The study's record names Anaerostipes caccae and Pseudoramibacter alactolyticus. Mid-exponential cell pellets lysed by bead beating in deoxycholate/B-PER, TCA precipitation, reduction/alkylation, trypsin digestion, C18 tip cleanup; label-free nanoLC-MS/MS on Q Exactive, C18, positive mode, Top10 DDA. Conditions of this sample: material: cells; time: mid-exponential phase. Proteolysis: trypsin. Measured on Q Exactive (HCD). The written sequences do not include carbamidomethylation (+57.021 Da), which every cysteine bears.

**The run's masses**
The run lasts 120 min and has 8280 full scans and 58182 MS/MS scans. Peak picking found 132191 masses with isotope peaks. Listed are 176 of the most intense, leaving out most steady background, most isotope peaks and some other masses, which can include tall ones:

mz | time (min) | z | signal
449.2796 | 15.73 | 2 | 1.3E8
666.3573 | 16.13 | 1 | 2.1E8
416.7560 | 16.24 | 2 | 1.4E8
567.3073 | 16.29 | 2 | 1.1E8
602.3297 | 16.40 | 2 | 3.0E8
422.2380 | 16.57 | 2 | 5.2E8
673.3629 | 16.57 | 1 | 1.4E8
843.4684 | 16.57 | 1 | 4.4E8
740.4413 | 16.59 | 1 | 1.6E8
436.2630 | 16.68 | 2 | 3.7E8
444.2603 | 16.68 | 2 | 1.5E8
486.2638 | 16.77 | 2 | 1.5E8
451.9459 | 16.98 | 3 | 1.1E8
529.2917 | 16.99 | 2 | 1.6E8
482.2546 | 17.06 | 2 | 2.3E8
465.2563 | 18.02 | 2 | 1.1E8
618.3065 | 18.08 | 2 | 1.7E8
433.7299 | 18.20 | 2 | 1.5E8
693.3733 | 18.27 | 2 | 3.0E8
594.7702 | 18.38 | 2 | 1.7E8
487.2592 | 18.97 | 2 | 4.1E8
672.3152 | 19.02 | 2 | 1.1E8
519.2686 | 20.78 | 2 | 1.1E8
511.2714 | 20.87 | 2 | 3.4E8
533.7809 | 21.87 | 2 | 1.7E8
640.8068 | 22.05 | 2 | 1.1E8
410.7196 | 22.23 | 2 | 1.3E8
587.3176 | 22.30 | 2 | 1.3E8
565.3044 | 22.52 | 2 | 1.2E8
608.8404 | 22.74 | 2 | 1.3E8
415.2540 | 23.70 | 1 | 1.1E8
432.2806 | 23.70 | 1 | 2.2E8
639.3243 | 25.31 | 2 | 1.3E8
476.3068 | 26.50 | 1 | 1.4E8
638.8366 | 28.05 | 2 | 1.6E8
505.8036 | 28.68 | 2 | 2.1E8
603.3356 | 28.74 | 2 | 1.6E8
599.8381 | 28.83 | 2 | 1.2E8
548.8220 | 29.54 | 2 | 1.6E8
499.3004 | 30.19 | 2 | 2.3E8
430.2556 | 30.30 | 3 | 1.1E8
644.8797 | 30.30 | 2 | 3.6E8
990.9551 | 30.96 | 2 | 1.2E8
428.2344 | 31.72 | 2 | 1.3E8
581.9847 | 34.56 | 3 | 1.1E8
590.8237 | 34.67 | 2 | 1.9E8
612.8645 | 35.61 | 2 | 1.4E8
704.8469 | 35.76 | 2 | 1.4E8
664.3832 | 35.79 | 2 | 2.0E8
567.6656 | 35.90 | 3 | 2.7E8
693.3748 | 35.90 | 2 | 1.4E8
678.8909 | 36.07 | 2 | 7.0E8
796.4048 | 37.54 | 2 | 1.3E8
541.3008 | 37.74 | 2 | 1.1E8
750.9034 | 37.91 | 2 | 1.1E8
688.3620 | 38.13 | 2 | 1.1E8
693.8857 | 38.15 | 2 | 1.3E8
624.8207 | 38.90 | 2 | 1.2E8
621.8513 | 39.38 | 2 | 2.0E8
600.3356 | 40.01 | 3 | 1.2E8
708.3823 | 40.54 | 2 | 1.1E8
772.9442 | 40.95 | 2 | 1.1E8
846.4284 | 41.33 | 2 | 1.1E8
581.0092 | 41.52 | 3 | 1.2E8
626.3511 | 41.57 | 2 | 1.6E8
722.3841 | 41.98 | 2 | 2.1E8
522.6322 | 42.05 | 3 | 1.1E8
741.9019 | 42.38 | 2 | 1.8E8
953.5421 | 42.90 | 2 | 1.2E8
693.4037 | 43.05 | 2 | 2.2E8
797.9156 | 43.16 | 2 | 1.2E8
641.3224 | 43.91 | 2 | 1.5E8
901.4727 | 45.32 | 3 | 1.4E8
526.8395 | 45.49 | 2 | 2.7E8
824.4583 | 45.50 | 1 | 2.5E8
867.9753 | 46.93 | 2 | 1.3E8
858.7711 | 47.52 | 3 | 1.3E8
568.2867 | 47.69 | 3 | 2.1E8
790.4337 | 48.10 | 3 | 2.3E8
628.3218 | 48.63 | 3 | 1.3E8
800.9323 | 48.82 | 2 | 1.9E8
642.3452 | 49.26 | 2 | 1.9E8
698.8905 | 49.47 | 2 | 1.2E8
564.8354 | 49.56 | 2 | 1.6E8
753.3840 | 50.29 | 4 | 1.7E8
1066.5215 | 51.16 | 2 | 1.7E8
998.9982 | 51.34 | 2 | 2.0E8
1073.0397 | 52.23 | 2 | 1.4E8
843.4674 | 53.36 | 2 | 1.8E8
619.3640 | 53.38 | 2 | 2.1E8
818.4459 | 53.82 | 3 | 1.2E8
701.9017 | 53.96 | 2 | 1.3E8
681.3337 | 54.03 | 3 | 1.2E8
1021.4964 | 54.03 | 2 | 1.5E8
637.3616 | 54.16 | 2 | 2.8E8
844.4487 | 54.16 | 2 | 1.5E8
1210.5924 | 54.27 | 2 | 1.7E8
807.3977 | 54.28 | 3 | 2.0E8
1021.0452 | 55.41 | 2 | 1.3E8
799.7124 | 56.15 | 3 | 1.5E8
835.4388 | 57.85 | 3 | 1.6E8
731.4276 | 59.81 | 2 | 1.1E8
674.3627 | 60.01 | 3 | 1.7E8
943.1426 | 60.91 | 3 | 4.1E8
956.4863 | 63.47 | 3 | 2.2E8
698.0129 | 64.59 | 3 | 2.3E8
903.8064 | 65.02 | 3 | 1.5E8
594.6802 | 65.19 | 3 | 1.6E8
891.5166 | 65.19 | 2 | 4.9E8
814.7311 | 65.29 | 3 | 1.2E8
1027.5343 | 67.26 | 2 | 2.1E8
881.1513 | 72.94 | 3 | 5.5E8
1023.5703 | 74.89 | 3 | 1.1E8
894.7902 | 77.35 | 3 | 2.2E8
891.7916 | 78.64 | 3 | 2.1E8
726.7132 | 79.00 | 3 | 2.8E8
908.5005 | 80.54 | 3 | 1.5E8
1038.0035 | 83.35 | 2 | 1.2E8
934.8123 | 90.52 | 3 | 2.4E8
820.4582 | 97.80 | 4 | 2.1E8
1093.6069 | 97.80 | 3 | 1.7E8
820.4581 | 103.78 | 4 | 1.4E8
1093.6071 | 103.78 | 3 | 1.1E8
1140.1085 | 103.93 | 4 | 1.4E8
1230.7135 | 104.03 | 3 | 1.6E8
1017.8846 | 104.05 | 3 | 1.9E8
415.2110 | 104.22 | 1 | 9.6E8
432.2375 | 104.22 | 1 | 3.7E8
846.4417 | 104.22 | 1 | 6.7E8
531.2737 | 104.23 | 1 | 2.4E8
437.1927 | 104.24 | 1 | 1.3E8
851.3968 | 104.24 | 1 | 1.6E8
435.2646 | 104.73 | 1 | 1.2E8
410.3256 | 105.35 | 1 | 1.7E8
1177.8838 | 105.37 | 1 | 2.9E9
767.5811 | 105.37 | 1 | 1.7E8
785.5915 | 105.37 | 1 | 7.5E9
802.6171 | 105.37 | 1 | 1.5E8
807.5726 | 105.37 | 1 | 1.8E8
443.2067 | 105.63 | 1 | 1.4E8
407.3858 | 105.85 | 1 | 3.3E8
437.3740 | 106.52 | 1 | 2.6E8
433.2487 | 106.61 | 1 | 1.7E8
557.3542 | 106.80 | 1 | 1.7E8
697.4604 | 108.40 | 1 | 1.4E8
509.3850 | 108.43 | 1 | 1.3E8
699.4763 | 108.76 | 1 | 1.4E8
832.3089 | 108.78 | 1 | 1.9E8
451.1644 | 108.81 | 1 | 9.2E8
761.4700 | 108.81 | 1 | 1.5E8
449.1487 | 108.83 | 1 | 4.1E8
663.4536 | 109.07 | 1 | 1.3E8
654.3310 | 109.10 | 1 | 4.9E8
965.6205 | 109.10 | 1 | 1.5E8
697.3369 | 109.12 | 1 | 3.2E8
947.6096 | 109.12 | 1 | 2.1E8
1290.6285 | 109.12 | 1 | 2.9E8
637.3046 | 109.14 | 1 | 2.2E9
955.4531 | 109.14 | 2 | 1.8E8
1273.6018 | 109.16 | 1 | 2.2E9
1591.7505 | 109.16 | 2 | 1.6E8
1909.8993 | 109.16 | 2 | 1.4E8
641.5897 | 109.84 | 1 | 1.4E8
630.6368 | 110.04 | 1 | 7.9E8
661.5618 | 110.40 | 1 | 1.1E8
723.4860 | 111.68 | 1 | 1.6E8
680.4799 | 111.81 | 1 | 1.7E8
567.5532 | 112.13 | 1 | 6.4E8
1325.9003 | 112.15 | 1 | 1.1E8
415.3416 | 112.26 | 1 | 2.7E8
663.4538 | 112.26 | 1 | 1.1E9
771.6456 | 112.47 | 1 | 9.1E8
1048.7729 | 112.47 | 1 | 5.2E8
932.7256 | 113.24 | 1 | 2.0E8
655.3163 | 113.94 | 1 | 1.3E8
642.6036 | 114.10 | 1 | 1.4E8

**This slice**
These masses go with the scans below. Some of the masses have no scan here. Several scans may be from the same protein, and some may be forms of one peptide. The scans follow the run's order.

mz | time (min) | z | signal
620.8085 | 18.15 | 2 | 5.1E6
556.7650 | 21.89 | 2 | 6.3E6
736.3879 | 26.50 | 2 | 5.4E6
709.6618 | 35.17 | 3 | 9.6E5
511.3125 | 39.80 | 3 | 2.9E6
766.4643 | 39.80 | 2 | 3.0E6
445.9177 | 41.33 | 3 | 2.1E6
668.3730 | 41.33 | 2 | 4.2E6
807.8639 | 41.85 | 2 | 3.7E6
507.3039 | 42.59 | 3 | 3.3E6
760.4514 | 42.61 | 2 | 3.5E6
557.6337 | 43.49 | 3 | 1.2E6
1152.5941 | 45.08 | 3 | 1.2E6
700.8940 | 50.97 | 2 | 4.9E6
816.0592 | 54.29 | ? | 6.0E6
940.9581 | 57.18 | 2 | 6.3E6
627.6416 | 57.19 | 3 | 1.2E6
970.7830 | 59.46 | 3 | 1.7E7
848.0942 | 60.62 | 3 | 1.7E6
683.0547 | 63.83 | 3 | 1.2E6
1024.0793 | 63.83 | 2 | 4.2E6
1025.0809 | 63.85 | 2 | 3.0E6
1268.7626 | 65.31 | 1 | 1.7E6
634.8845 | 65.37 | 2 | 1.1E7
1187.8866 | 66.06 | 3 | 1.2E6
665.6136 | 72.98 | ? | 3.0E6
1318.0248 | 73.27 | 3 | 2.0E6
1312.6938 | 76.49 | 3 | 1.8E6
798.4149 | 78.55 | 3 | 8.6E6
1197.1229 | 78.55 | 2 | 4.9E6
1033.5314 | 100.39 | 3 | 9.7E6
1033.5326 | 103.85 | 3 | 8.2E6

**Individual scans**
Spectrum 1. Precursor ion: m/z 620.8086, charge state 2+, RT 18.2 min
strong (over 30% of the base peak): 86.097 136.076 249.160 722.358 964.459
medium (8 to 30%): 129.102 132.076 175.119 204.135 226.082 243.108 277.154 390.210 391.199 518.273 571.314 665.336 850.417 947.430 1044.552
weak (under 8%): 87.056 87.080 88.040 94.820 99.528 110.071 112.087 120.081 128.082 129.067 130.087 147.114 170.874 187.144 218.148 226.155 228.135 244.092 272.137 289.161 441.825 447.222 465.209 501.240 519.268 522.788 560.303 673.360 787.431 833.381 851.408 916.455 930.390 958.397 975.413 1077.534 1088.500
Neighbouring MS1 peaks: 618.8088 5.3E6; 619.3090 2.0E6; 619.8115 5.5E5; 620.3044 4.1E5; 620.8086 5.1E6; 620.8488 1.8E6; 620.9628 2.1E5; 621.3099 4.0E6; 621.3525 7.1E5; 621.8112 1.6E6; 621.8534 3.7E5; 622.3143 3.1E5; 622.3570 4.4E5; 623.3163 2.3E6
Candidate: YINQGFQTNR (almost certain)
Labelled peaks: 86.097 immonium L/I; 87.056 immonium N; 112.087 immonium R-17; 120.081 immonium F; 136.076 immonium Y; 175.119 y1; 228.135 int IN; 243.108 int NQ; 249.160 a2; 272.137 y2-17; 277.154 b2; 289.161 y2; 390.210 y3; 391.199 b3; 501.240 b4-18; 518.273 y4; 665.336 y5; 722.358 y6; 850.417 y7; 851.408 b7; 947.430 y8-17; 964.459 y8; 1077.534 y9

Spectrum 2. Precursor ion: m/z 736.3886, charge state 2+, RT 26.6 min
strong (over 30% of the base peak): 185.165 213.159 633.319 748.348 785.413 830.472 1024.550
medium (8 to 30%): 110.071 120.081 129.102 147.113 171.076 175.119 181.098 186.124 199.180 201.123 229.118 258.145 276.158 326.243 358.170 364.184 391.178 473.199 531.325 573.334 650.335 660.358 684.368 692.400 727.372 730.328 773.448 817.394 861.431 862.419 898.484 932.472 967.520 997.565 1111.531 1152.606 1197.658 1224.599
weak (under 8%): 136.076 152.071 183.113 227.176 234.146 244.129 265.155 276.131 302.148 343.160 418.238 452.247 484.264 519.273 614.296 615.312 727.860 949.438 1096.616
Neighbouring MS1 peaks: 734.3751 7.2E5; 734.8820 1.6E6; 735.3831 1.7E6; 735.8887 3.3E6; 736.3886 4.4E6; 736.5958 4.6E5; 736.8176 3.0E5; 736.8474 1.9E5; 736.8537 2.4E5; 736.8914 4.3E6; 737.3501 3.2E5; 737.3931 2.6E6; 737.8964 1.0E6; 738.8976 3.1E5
Candidate: ATFQGHGIELGVSR (almost certain)
Labelled peaks: 110.071 immonium H; 120.081 immonium F; 175.119 y1; 244.129 int GVS; 302.148 b3-18; 418.238 y4; 484.264 y9^2+; 531.325 y5; 650.335 y12^2+; 660.358 y6; 727.372 precursor-18^2+; 727.860 precursor-17^2+; 773.448 y7; 830.472 y8; 967.520 y9; 1024.550 y10; 1111.531 b11; 1152.606 y11

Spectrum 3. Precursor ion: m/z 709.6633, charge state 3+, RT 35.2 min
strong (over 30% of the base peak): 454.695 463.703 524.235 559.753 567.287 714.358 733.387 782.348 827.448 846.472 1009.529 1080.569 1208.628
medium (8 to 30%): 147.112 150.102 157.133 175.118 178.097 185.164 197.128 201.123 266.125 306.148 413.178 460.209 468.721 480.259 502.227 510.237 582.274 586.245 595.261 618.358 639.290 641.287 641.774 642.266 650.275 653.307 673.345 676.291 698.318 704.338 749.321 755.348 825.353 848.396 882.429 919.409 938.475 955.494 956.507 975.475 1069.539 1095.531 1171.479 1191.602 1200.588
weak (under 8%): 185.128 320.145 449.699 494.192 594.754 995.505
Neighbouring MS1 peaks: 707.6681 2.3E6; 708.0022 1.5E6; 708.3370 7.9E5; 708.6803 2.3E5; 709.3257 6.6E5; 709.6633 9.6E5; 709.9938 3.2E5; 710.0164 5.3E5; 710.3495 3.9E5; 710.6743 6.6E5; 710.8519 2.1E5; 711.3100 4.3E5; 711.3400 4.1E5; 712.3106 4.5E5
Candidate: TREDHADTMNQLFSAYAR selected as M+1 (almost certain)
Labelled peaks: 175.118 y1; 306.148 int FSA; 320.145 b5^2+; 413.178 b7^2+; 454.695 b8-18^2+; 463.703 b8^2+; 480.259 y4; 502.227 b4; 567.287 y5; 586.245 b10^2+; 639.290 b5; 650.275 b11^2+; 714.358 y6; 825.353 b7; 827.448 y7; 938.475 y8-17; 955.494 y8; 1069.539 y9; 1171.479 b10; 1200.588 y10

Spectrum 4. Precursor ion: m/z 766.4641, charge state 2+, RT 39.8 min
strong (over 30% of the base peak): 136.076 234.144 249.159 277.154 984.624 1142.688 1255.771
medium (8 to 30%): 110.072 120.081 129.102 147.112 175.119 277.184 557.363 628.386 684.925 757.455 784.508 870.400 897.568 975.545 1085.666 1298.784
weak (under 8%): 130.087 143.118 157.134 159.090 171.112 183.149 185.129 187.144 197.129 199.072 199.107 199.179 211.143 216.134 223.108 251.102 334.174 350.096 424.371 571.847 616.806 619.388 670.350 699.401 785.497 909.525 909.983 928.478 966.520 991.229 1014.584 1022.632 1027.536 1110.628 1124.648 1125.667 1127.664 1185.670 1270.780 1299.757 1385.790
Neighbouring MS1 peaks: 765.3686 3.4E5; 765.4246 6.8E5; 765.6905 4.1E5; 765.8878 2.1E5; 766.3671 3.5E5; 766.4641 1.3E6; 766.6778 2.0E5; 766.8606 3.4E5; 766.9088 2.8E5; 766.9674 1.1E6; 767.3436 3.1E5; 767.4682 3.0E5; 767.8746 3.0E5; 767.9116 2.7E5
Candidate: YLLGTSLARPLISK (almost certain)
Labelled peaks: 129.102 y1-18; 130.087 y1-17; 136.076 immonium Y; 143.118 int LG-28; 147.112 y1; 157.134 int LA-28; 171.112 int LG; 183.149 int PL-28; 185.129 int LA; 211.143 int PL; 216.134 y2-18; 234.144 y2; 249.159 a2; 277.154 b2; 557.363 y5; 571.847 y11^2+; 619.388 y12-18^2+; 628.386 y12^2+; 684.925 y13^2+; 757.455 precursor-18^2+; 784.508 y7; 975.545 b9; 984.624 y9; 1085.666 y10; 1125.667 y11-17; 1142.688 y11; 1255.771 y12; 1270.780 a12; 1298.784 b12; 1385.790 b13

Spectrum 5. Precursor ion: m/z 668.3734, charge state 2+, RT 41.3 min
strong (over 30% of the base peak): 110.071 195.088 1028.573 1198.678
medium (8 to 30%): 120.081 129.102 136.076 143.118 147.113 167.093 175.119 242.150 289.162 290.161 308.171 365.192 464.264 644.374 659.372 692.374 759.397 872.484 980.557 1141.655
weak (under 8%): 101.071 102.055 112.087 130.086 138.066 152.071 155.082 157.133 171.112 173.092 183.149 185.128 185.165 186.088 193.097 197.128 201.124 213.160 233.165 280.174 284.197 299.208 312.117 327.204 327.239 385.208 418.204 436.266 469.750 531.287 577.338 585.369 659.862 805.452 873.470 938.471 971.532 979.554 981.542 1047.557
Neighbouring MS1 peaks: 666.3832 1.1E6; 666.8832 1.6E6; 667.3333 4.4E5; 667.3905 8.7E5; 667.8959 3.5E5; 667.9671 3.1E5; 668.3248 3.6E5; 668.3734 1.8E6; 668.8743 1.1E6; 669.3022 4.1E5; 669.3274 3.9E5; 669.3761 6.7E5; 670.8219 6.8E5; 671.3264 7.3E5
Candidate: HGIGVIDLIENR (almost certain)
Labelled peaks: 102.055 immonium E; 110.071 immonium H; 112.087 immonium R-17; 143.118 int GI-28; 167.093 a2; 171.112 int GI; 175.119 y1; 185.165 int VI-28; 195.088 b2; 213.160 int VI; 280.174 a3; 289.162 y2; 290.161 b3-18; 308.171 b3; 327.204 int GIGV; 365.192 b4; 385.208 int GVID; 418.204 y3; 436.266 a5; 464.264 b5; 531.287 y4; 577.338 b6; 644.374 y5; 659.372 precursor-18^2+; 659.862 precursor-17^2+; 692.374 b7; 759.397 y6; 805.452 b8; 872.484 y7; 1028.573 y9; 1141.655 y10; 1198.678 y11

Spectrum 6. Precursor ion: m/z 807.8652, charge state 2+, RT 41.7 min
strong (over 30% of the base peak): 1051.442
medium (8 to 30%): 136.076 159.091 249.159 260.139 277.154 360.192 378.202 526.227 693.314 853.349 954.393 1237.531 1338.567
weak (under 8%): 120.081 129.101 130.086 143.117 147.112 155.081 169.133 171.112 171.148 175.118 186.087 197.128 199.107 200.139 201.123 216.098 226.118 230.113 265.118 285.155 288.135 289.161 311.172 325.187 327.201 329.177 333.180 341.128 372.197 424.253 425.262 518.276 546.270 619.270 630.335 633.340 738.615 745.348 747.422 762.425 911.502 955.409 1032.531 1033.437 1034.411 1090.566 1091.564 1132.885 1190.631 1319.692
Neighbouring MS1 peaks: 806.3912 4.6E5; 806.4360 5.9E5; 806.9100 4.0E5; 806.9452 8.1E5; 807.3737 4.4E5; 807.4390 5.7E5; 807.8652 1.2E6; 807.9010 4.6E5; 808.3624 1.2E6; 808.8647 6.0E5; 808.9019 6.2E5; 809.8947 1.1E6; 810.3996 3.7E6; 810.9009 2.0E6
Candidate: LYTWPTCPFCNR (almost certain)
Labelled peaks: 120.081 immonium F; 136.076 immonium Y; 159.091 immonium W; 171.112 int PT-28; 175.118 y1; 199.107 int PT; 249.159 a2; 260.139 int TW-28; 265.118 int YT; 277.154 b2; 288.135 int TW; 289.161 y2; 360.192 b3-18; 378.202 b3; 526.227 y8^2+; 546.270 b4-18; 619.270 y9^2+; 693.314 y5; 853.349 y6; 954.393 y7; 1033.437 y8-18; 1034.411 y8-17; 1051.442 y8; 1237.531 y9; 1338.567 y10

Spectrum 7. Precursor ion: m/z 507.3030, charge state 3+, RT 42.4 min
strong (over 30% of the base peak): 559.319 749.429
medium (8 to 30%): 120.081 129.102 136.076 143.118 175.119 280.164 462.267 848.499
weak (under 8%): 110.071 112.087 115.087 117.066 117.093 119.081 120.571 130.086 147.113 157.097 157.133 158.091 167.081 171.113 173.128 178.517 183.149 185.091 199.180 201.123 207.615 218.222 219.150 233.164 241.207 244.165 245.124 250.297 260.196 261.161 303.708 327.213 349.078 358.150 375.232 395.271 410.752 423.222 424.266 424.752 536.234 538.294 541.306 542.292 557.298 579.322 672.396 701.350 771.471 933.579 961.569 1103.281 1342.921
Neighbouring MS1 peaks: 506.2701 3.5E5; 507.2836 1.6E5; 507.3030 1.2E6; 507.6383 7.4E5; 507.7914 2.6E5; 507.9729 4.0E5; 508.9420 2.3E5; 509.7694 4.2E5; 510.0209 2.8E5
Candidate: GIRPPIDVLPSLSR (almost certain)
Labelled peaks: 112.087 immonium R-17; 143.118 a2; 157.097 int PS-28; 158.091 y1-17; 167.081 int PS-18; 171.113 b2; 173.128 int SL-28; 175.119 y1; 185.091 int PS; 201.123 int SL; 245.124 y2-17; 261.161 b5^2+; 280.164 y5^2+; 327.213 b3; 375.232 y3; 423.222 int PPID; 424.266 b4; 424.752 b8^2+; 462.267 y4; 541.306 y5-18; 542.292 y5-17; 559.319 y5; 672.396 y6; 749.429 b7; 771.471 y7; 848.499 b8

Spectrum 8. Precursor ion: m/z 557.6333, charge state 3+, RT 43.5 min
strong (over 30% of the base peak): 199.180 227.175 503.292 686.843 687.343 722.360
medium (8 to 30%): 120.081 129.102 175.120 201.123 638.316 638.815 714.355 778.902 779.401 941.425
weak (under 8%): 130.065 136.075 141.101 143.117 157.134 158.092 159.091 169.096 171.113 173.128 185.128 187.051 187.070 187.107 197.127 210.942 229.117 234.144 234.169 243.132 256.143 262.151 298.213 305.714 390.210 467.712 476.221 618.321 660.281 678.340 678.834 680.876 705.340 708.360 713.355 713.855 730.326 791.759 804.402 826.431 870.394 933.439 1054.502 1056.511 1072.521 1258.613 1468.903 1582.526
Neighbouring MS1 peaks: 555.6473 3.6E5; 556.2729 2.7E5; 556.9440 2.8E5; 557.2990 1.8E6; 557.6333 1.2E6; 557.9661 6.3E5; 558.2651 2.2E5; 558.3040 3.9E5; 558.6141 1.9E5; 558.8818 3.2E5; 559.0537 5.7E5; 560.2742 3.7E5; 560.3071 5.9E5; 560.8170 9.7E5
Candidate: IIAPWREWDLQSR selected as M+1 (almost certain)
Labelled peaks: 141.101 int AP-28; 157.134 int IA-28; 158.092 y1-17; 159.091 immonium W; 169.096 int AP; 175.120 y1; 185.128 int IA; 199.180 a2; 201.123 int DL-28; 227.175 b2; 229.117 int DL; 262.151 y2; 298.213 b3; 390.210 y3; 503.292 y4; 618.321 y5; 638.316 y9^2+; 638.815 y9^2+ iso1; 686.843 y10^2+; 687.343 y10^2+ iso1; 713.355 y11-18^2+; 713.855 y11-17^2+; 714.355 y11-17^2+ iso1; 722.360 y11^2+; 778.902 y12^2+; 779.401 y12^2+ iso1; 804.402 y6; 870.394 int PWREWD; 933.439 y7; 1072.521 y8-17

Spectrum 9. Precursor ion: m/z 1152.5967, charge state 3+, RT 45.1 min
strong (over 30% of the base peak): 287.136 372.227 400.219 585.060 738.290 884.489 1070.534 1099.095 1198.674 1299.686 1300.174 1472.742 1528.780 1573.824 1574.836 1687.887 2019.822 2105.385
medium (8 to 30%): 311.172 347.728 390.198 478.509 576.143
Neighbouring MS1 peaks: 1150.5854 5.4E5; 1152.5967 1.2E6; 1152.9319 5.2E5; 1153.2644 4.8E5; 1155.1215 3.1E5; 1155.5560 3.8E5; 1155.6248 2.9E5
Candidate: ITNALNETPDEAEEIKIEFVKGEPVAINDQK selected as M+1 (about even) or ITNALN(+0.98)ETPDEAEEIKIEFVKGEPVAINDQK (less likely)
The 1 Da shift has two readings: isotope or deamidation.
Labelled peaks, assuming the first: 287.136 int TNA; 311.172 b3-18; 372.227 a4; 390.198 y3; 400.219 b4; 884.489 y8; 1070.534 y10; 1299.686 y23^2+; 1573.824 y14; 1574.836 y14 iso1

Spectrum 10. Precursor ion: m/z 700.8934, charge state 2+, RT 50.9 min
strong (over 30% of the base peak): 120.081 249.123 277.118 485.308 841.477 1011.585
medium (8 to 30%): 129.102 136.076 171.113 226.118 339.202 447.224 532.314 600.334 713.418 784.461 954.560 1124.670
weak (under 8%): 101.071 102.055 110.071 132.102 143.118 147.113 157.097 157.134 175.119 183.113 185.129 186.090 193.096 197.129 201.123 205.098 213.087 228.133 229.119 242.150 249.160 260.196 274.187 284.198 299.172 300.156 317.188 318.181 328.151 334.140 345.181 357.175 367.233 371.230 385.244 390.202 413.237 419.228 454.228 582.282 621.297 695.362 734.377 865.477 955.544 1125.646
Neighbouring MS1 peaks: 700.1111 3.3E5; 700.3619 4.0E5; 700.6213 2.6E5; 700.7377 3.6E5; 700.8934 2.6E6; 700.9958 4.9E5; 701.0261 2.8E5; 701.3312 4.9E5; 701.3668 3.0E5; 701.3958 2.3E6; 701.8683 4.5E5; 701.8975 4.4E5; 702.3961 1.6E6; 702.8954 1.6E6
Candidate: FELGIGALDPQLK (almost certain)
Labelled peaks: 101.071 immonium Q; 102.055 immonium E; 120.081 immonium F; 129.102 y1-18; 143.118 int LG-28; 147.113 y1; 157.134 int AL-28; 171.113 int LG; 185.129 int AL; 201.123 int LD-28; 213.087 int DP; 226.118 int PQ; 228.133 int GIG; 229.119 int LD; 242.150 int QL; 249.123 a2; 260.196 y2; 277.118 b2; 284.198 int LGI; 299.172 int GIGA; 300.156 int ELG; 339.202 int PQL; 357.175 int GALD; 371.230 y3-17; 390.202 b3; 413.237 int ELGI; 419.228 a4; 447.224 b4; 454.228 int LDPQ; 485.308 y4; 600.334 y5; 713.418 y6; 784.461 y7; 841.477 y8; 954.560 y9; 1011.585 y10; 1124.670 y11

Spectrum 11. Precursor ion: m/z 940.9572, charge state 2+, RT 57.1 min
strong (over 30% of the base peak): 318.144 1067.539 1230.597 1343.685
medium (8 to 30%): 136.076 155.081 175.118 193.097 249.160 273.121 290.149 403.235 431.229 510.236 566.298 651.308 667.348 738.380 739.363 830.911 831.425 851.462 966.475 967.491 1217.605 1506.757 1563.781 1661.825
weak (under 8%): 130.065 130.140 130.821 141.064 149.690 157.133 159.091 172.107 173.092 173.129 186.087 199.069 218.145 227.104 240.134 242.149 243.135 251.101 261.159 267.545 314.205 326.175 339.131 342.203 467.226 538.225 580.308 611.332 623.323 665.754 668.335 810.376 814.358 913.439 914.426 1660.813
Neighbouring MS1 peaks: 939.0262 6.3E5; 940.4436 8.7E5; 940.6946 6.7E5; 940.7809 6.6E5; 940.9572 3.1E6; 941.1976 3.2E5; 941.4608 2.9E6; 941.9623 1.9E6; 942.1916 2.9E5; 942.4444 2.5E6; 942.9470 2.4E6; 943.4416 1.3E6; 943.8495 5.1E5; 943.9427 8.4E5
Candidate: GYPGYLYTDLASLYER (almost certain)
Labelled peaks: 136.076 immonium Y; 155.081 int PG; 175.118 y1; 193.097 a2; 290.149 a3; 318.144 b3; 431.229 int PGYL; 467.226 y3; 510.236 a5; 538.225 b5; 580.308 y4; 623.323 a6; 651.308 b6; 667.348 y5; 738.380 y6; 830.911 y14^2+; 851.462 y7; 966.475 y8; 1067.539 y9; 1230.597 y10; 1343.685 y11; 1506.757 y12; 1563.781 y13; 1660.813 y14; 1661.825 y14 iso1

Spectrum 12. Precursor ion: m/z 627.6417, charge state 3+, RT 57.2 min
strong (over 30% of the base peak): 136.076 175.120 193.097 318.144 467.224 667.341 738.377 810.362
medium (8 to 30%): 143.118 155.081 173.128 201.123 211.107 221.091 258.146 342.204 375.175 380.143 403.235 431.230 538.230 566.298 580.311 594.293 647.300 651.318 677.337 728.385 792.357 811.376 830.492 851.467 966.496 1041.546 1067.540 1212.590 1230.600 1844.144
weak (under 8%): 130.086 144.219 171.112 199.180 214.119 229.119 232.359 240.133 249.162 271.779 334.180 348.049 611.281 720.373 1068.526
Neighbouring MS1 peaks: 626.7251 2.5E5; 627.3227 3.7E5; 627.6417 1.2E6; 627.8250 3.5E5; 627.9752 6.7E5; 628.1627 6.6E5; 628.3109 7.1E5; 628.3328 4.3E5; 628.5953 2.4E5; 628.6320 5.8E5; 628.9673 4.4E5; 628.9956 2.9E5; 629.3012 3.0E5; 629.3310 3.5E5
The same neutral mass as scan 11, at another charge and at about the same time. Shared peaks include scan 11's y3, y4, y5, y6, y7, y8, y9 and y10.
Candidate: GYPGYLYTDLASLYER (almost certain)
Labelled peaks: 136.076 immonium Y; 155.081 int PG; 173.128 int SL-28; 175.120 y1; 193.097 a2; 201.123 int SL; 221.091 b2; 229.119 int DL; 318.144 b3; 334.180 y5^2+; 431.230 int PGYL; 467.224 y3; 538.230 b5; 580.311 y4; 594.293 int PGYLY; 651.318 b6; 667.341 y5; 720.373 y6-18; 738.377 y6; 851.467 y7; 966.496 y8; 1067.540 y9; 1212.590 y10-18; 1230.600 y10

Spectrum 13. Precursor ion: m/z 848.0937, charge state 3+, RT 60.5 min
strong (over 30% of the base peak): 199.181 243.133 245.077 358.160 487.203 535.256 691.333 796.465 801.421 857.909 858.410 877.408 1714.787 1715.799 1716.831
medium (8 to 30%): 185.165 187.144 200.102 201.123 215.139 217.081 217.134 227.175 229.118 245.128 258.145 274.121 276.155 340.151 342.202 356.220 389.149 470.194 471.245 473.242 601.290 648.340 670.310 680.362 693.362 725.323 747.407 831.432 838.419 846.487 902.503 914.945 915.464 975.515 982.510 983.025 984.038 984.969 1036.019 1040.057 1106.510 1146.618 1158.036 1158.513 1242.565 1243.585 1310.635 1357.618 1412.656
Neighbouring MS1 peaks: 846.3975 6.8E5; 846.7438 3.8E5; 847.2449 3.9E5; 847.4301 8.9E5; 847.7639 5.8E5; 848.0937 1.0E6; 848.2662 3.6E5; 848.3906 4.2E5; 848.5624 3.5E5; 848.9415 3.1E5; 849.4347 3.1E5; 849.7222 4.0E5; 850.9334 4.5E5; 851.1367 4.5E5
Candidate: LLDELEIPFIDHDIWGKDDEK selected as M+2 (highly likely)
Labelled peaks: 199.181 a2; 227.175 b2; 258.145 y2-18; 276.155 y2; 340.151 int LDE-18; 342.202 b3; 356.220 int LEI; 358.160 int LDE; 471.245 b4; 473.242 int PFID; 487.203 int DELE; 670.310 y11-18^2+; 691.333 y6; 725.323 int PFIDHD; 857.909 y14^2+; 858.410 y14^2+ iso1; 877.408 y7; 1242.565 y10; 1357.618 y11; 1714.787 y14; 1715.799 y14 iso1

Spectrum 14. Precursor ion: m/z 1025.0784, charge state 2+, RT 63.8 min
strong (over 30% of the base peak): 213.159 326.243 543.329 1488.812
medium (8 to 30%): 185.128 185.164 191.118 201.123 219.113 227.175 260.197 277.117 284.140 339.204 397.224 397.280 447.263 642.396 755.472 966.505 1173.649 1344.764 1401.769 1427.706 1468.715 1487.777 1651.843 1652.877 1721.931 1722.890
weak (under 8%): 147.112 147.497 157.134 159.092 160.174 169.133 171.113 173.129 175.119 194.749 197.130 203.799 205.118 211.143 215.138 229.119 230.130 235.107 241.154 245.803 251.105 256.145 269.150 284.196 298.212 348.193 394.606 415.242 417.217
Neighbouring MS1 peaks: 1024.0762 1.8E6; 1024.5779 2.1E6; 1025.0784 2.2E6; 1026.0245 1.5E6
Candidate: VILAYSGGLDTTTIVPWLK selected as M+2 (almost certain)
Labelled peaks: 147.112 y1; 157.134 int LA-28; 159.092 immonium W; 169.133 int VP-28; 171.113 int GL; 185.128 int LA; 185.164 a2; 197.130 int VP; 201.123 int LD-28; 213.159 b2; 215.138 int TI; 227.175 int IL; 229.119 int LD; 235.107 int AY; 256.145 int PW-28; 260.197 y2; 284.140 int PW; 298.212 int ILA; 326.243 b3; 348.193 int LAY; 397.224 int PWL; 397.280 b4; 543.329 y4; 642.396 y5; 755.472 y6; 1173.649 y10

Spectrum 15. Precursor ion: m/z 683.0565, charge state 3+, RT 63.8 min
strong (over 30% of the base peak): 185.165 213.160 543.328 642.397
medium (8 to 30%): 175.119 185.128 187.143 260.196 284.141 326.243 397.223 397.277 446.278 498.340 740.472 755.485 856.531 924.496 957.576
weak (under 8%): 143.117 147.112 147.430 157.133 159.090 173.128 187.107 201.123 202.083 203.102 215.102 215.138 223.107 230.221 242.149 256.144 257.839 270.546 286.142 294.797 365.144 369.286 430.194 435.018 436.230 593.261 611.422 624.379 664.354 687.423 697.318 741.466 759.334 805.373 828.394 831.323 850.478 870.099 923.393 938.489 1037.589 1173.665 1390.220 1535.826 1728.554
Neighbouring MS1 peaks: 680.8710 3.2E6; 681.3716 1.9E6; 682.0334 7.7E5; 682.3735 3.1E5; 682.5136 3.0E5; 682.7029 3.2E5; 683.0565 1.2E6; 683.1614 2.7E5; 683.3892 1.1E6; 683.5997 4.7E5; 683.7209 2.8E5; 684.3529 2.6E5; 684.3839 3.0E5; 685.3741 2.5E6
Candidate: VILAYSGGLDTTTIVPWLK (almost certain)
Labelled peaks: 147.112 y1; 157.133 int LA-28; 159.090 immonium W; 185.128 int LA; 185.165 a2; 187.143 int TI-28; 202.083 int SGG; 203.102 int TT; 213.160 b2; 215.138 int TI; 256.144 int PW-28; 260.196 y2; 284.141 int PW; 286.142 int GLD; 326.243 b3; 365.144 int YSGG; 369.286 a4; 397.223 int PWL; 397.277 b4; 446.278 y3; 543.328 y4; 642.397 y5; 755.485 y6; 856.531 y7; 957.576 y8; 1173.665 y10

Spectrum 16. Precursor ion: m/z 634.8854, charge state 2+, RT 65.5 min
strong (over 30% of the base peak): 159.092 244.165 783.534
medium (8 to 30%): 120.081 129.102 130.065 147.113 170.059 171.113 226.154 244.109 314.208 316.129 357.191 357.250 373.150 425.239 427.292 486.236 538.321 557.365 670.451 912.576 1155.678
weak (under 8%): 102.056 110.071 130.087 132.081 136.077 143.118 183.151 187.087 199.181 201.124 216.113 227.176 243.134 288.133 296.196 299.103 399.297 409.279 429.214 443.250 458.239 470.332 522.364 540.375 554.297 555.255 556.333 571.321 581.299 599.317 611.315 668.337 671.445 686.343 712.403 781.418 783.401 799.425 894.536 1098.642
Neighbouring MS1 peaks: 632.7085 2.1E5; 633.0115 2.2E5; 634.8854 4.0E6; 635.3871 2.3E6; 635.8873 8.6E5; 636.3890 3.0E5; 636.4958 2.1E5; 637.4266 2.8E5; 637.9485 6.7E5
Candidate: IGWELLSILPK (almost certain)
Labelled peaks: 102.056 immonium E; 129.102 y1-18; 130.087 y1-17; 143.118 a2; 147.113 y1; 159.092 immonium W; 171.113 b2; 199.181 int LL-28; 201.124 int LS; 216.113 int GW-28; 226.154 y2-18; 227.176 int LL; 243.134 int EL; 244.109 int GW; 244.165 y2; 288.133 int WE-28; 296.196 int LLS-18; 314.208 int LLS; 316.129 int WE; 357.191 b3; 357.250 y3; 373.150 int GWE; 427.292 int LLSI; 429.214 int WEL; 443.250 int ELLS; 458.239 a4; 470.332 y4; 486.236 b4; 557.365 y5; 571.321 a5; 599.317 b5; 670.451 y6; 712.403 b6; 781.418 b7-18; 783.534 y7; 912.576 y8; 1155.678 y10

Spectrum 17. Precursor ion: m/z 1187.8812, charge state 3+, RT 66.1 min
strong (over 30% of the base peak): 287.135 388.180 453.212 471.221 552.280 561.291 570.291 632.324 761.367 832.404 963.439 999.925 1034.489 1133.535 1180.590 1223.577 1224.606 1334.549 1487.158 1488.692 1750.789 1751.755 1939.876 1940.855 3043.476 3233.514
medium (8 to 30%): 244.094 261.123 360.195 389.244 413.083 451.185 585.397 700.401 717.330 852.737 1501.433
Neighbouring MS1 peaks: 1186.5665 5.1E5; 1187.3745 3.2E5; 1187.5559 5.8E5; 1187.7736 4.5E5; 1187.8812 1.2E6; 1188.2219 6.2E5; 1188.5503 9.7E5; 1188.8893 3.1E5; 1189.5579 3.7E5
Candidate: TGQTTVPYVFFGDHFIGGCDDLVAMAEAGDIEK selected as M+1 (highly likely)
Labelled peaks: 244.094 int AGD; 261.123 int PY; 287.135 b3; 388.180 b4; 389.244 y3; 471.221 b5-18; 561.291 y5; 570.291 b6-18; 632.324 y6; 761.367 y7; 832.404 y8; 963.439 y9; 1034.489 y10; 1133.535 y11; 1224.606 b11-17; 1487.158 y27^2+; 1750.789 y17

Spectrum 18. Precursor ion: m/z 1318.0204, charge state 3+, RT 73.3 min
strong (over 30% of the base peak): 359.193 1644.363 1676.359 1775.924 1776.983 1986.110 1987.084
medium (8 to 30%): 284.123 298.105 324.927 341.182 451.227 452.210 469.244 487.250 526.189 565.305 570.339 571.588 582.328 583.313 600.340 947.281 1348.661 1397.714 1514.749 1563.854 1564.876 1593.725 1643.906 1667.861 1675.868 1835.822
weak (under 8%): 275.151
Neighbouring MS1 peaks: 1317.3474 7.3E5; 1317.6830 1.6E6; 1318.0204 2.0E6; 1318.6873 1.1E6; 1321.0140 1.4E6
Candidate: GSITQIPILSM(+15.99)PEDDITHPIPDLTGYITEGQ(+0.98)IILSR selected as M+1 (about even)
Labelled peaks: 341.182 b4-18; 359.193 b4; 469.244 b5-18; 487.250 b5; 582.328 b6-18; 583.313 b6-17; 600.340 b6; 1397.714 y25^2+; 1514.749 y27^2+; 1564.876 y14; 1644.363 y30-64^2+; 1667.861 y30-17^2+; 1676.359 y30^2+; 1987.084 y18

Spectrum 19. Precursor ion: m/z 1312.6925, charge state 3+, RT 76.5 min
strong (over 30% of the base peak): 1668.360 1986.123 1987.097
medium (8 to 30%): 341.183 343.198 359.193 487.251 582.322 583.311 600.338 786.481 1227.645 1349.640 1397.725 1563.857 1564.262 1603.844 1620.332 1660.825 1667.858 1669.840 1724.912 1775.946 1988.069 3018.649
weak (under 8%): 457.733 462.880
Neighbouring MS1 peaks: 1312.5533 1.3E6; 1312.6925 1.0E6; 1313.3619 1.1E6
Candidate: GSITQIPILSMPEDDITHPIPDLTGYITEGQIILSR selected as M+2 (about even)
Labelled peaks: 341.183 b4-18; 343.198 int ITQ; 359.193 b4; 487.251 b5; 582.322 b6-18; 583.311 b6-17; 600.338 b6; 786.481 y7; 1563.857 y14; 1667.858 y30^2+; 1668.360 y30^2+ iso1; 1775.946 y16; 1986.123 y18

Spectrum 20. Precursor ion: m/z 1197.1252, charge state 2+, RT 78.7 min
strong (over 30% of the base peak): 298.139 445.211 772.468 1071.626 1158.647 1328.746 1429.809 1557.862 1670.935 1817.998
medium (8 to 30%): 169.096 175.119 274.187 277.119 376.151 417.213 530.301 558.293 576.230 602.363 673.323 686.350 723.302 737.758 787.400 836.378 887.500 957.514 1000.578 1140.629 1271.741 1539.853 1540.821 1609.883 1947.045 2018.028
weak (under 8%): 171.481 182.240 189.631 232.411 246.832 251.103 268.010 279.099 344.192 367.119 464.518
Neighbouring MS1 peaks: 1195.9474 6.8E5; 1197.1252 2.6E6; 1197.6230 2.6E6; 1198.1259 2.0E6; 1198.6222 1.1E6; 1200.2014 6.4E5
Candidate: DYPAEFIQTGISAIDGLNTLVR (almost certain)
Labelled peaks: 169.096 int PA; 175.119 y1; 251.103 a2; 274.187 y2; 277.119 int EF; 279.099 b2; 298.139 int PAE; 376.151 b3; 445.211 int PAEF; 558.293 int PAEFI; 576.230 b5; 602.363 y5; 686.350 int PAEFIQ; 723.302 b6; 772.468 y7; 836.378 b7; 887.500 y8; 1000.578 y9; 1071.626 y10; 1140.629 y11-18; 1158.647 y11; 1271.741 y12; 1328.746 y13; 1429.809 y14; 1539.853 y15-18; 1540.821 y15-17; 1557.862 y15; 1670.935 y16; 1817.998 y17; 1947.045 y18

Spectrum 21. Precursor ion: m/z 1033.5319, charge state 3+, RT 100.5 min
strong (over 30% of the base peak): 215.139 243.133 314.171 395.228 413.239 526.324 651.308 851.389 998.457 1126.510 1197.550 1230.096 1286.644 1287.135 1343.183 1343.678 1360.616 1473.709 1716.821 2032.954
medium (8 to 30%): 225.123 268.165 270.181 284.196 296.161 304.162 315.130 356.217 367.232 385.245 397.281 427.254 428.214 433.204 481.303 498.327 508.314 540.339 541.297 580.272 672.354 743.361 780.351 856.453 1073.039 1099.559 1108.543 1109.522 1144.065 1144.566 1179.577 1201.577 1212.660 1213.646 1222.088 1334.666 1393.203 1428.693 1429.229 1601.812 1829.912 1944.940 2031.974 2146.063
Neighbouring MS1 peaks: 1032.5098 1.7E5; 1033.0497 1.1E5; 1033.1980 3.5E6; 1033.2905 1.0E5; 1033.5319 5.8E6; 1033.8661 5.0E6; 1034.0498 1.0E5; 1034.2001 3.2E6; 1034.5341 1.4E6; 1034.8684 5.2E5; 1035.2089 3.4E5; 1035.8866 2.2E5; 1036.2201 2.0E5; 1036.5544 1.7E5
Candidate: ELAVILGDAALSDIDKIYAQFAEAFEER selected as M+1 (almost certain)
Labelled peaks: 215.139 a2; 225.123 b2-18; 243.133 b2; 284.196 int LAV; 296.161 b3-18; 304.162 y2; 314.171 b3; 315.130 int GDAA; 385.245 a4; 395.228 b4-18; 397.281 int LAVI; 413.239 b4; 433.204 y3; 498.327 a5; 508.314 b5-18; 526.324 b5; 580.272 y4; 651.308 y5; 780.351 y6; 851.389 y7; 998.457 y8; 1073.039 y18^2+; 1108.543 y19^2+; 1126.510 y9; 1144.065 y20^2+; 1144.566 y20^2+ iso1; 1197.550 y10; 1201.577 y21^2+; 1230.096 y22^2+; 1286.644 y23^2+; 1287.135 y23^2+ iso1; 1334.666 y24-17^2+; 1343.183 y24^2+; 1343.678 y24^2+ iso1; 1360.616 y11; 1473.709 y12; 1716.821 y14; 1829.912 y15; 1944.940 y16; 2031.974 y17

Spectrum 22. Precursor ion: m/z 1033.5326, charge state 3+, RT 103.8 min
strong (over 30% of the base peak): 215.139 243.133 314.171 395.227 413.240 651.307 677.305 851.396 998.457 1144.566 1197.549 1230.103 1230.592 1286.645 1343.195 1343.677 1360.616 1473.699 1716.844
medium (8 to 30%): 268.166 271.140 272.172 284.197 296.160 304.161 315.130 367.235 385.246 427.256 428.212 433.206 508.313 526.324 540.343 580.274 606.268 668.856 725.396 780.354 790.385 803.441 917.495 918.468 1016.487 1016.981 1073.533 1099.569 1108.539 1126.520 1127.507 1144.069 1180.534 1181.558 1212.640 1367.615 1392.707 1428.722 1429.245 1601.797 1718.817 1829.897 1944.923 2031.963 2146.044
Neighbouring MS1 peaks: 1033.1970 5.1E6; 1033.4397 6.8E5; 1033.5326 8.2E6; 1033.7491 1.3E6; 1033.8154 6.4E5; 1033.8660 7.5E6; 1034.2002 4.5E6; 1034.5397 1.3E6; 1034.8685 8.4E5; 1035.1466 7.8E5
Candidate: ELAVILGDAALSDIDKIYAQFAEAFEER selected as M+1 (almost certain)
Labelled peaks: 215.139 a2; 243.133 b2; 284.197 int LAV; 296.160 b3-18; 304.161 y2; 314.171 b3; 315.130 int GDAA; 385.246 a4; 395.227 b4-18; 413.240 b4; 433.206 y3; 508.313 b5-18; 526.324 b5; 580.274 y4; 651.307 y5; 780.354 y6; 851.396 y7; 998.457 y8; 1016.487 y17^2+; 1016.981 y17^2+ iso1; 1108.539 y19^2+; 1126.520 y9; 1144.069 y20^2+; 1144.566 y20^2+ iso1; 1180.534 y10-17; 1197.549 y10; 1230.103 y22^2+; 1286.645 y23^2+; 1343.195 y24^2+; 1360.616 y11; 1392.707 y25^2+; 1473.699 y12; 1601.797 y13; 1716.844 y14; 1829.897 y15; 1944.923 y16; 2031.963 y17

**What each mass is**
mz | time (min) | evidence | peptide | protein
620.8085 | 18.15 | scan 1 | YINQGFQTNR | atpB
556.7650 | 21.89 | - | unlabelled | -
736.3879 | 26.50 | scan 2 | ATFQGHGIELGVSR | atpB
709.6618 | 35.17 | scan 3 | TREDHADTMNQLFSAYAR selected as M+1 | atpB
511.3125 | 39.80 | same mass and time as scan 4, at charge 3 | YLLGTSLARPLISK | argG
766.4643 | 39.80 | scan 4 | YLLGTSLARPLISK | argG
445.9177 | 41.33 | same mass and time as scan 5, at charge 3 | HGIGVIDLIENR | argG
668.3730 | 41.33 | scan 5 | HGIGVIDLIENR | argG
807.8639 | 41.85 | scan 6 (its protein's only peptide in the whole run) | LYTWPTCPFCNR | Glutaredoxin (E6MFU7) (rests on one peptide)
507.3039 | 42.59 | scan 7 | GIRPPIDVLPSLSR | atpB
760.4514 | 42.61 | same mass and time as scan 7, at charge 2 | GIRPPIDVLPSLSR | atpB
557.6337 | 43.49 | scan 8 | IIAPWREWDLQSR selected as M+1 | argG
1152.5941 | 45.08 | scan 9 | ITNALNETPDEAEEIKIEFVKGEPVAINDQK selected as M+1 (uncertain) | argG, if the peptide is right
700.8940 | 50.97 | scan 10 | FELGIGALDPQLK | argG
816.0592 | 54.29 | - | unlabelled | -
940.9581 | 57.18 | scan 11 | GYPGYLYTDLASLYER | atpB
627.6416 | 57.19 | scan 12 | GYPGYLYTDLASLYER | atpB
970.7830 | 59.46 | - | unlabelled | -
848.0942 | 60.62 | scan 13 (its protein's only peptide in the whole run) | LLDELEIPFIDHDIWGKDDEK selected as M+2 | Glutaredoxin (E6MFU7) (rests on one peptide)
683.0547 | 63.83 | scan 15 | VILAYSGGLDTTTIVPWLK | argG
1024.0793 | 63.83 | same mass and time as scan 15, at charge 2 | VILAYSGGLDTTTIVPWLK | argG
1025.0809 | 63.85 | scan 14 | VILAYSGGLDTTTIVPWLK selected as M+2 | argG
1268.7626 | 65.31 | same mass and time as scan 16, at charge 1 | IGWELLSILPK | atpB
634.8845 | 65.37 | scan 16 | IGWELLSILPK | atpB
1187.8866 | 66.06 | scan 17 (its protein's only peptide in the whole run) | TGQTTVPYVFFGDHFIGGCDDLVAMAEAGDIEK selected as M+1 | Glutaredoxin (E6MFU7) (rests on one peptide)
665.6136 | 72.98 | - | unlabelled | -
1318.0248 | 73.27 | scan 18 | GSITQIPILSM(+15.99)PEDDITHPIPDLTGYITEGQ(+0.98)IILSR selected as M+1 (uncertain) | atpB, if the peptide is right
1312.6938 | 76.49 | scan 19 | GSITQIPILSMPEDDITHPIPDLTGYITEGQIILSR selected as M+2 (uncertain) | atpB, if the peptide is right
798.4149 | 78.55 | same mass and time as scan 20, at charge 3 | DYPAEFIQTGISAIDGLNTLVR | atpB
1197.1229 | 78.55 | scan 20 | DYPAEFIQTGISAIDGLNTLVR | atpB
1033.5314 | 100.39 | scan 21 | ELAVILGDAALSDIDKIYAQFAEAFEER selected as M+1 | atpB
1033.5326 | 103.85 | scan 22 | ELAVILGDAALSDIDKIYAQFAEAFEER selected as M+1 | atpB

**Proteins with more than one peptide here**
- Scans 1, 2, 3, 7, 11, 12, 16, 20, 21 and 22: 8 peptides of V-type ATP synthase beta chain (atpB, E6MFQ1). These scans cover residues 70-83, 122-143, 272-287, 337-350, 361-378, 384-421 and 429-439 of its 464 residues. Scans 18 and 19 may belong here too.
- Scans 4, 5, 8, 10, 14 and 15: 5 peptides of Argininosuccinate synthase (argG, E6MFI0). These scans cover residues 7-25, 88-101, 129-154 and 254-265 of its 410 residues. Scan 9 may belong here too.
- Scans 6, 13 and 17: 3 peptides of Glutaredoxin (HMP0721_0858, E6MFU7). These scans cover residues 8-19, 23-43 and 50-82 of its 82 residues.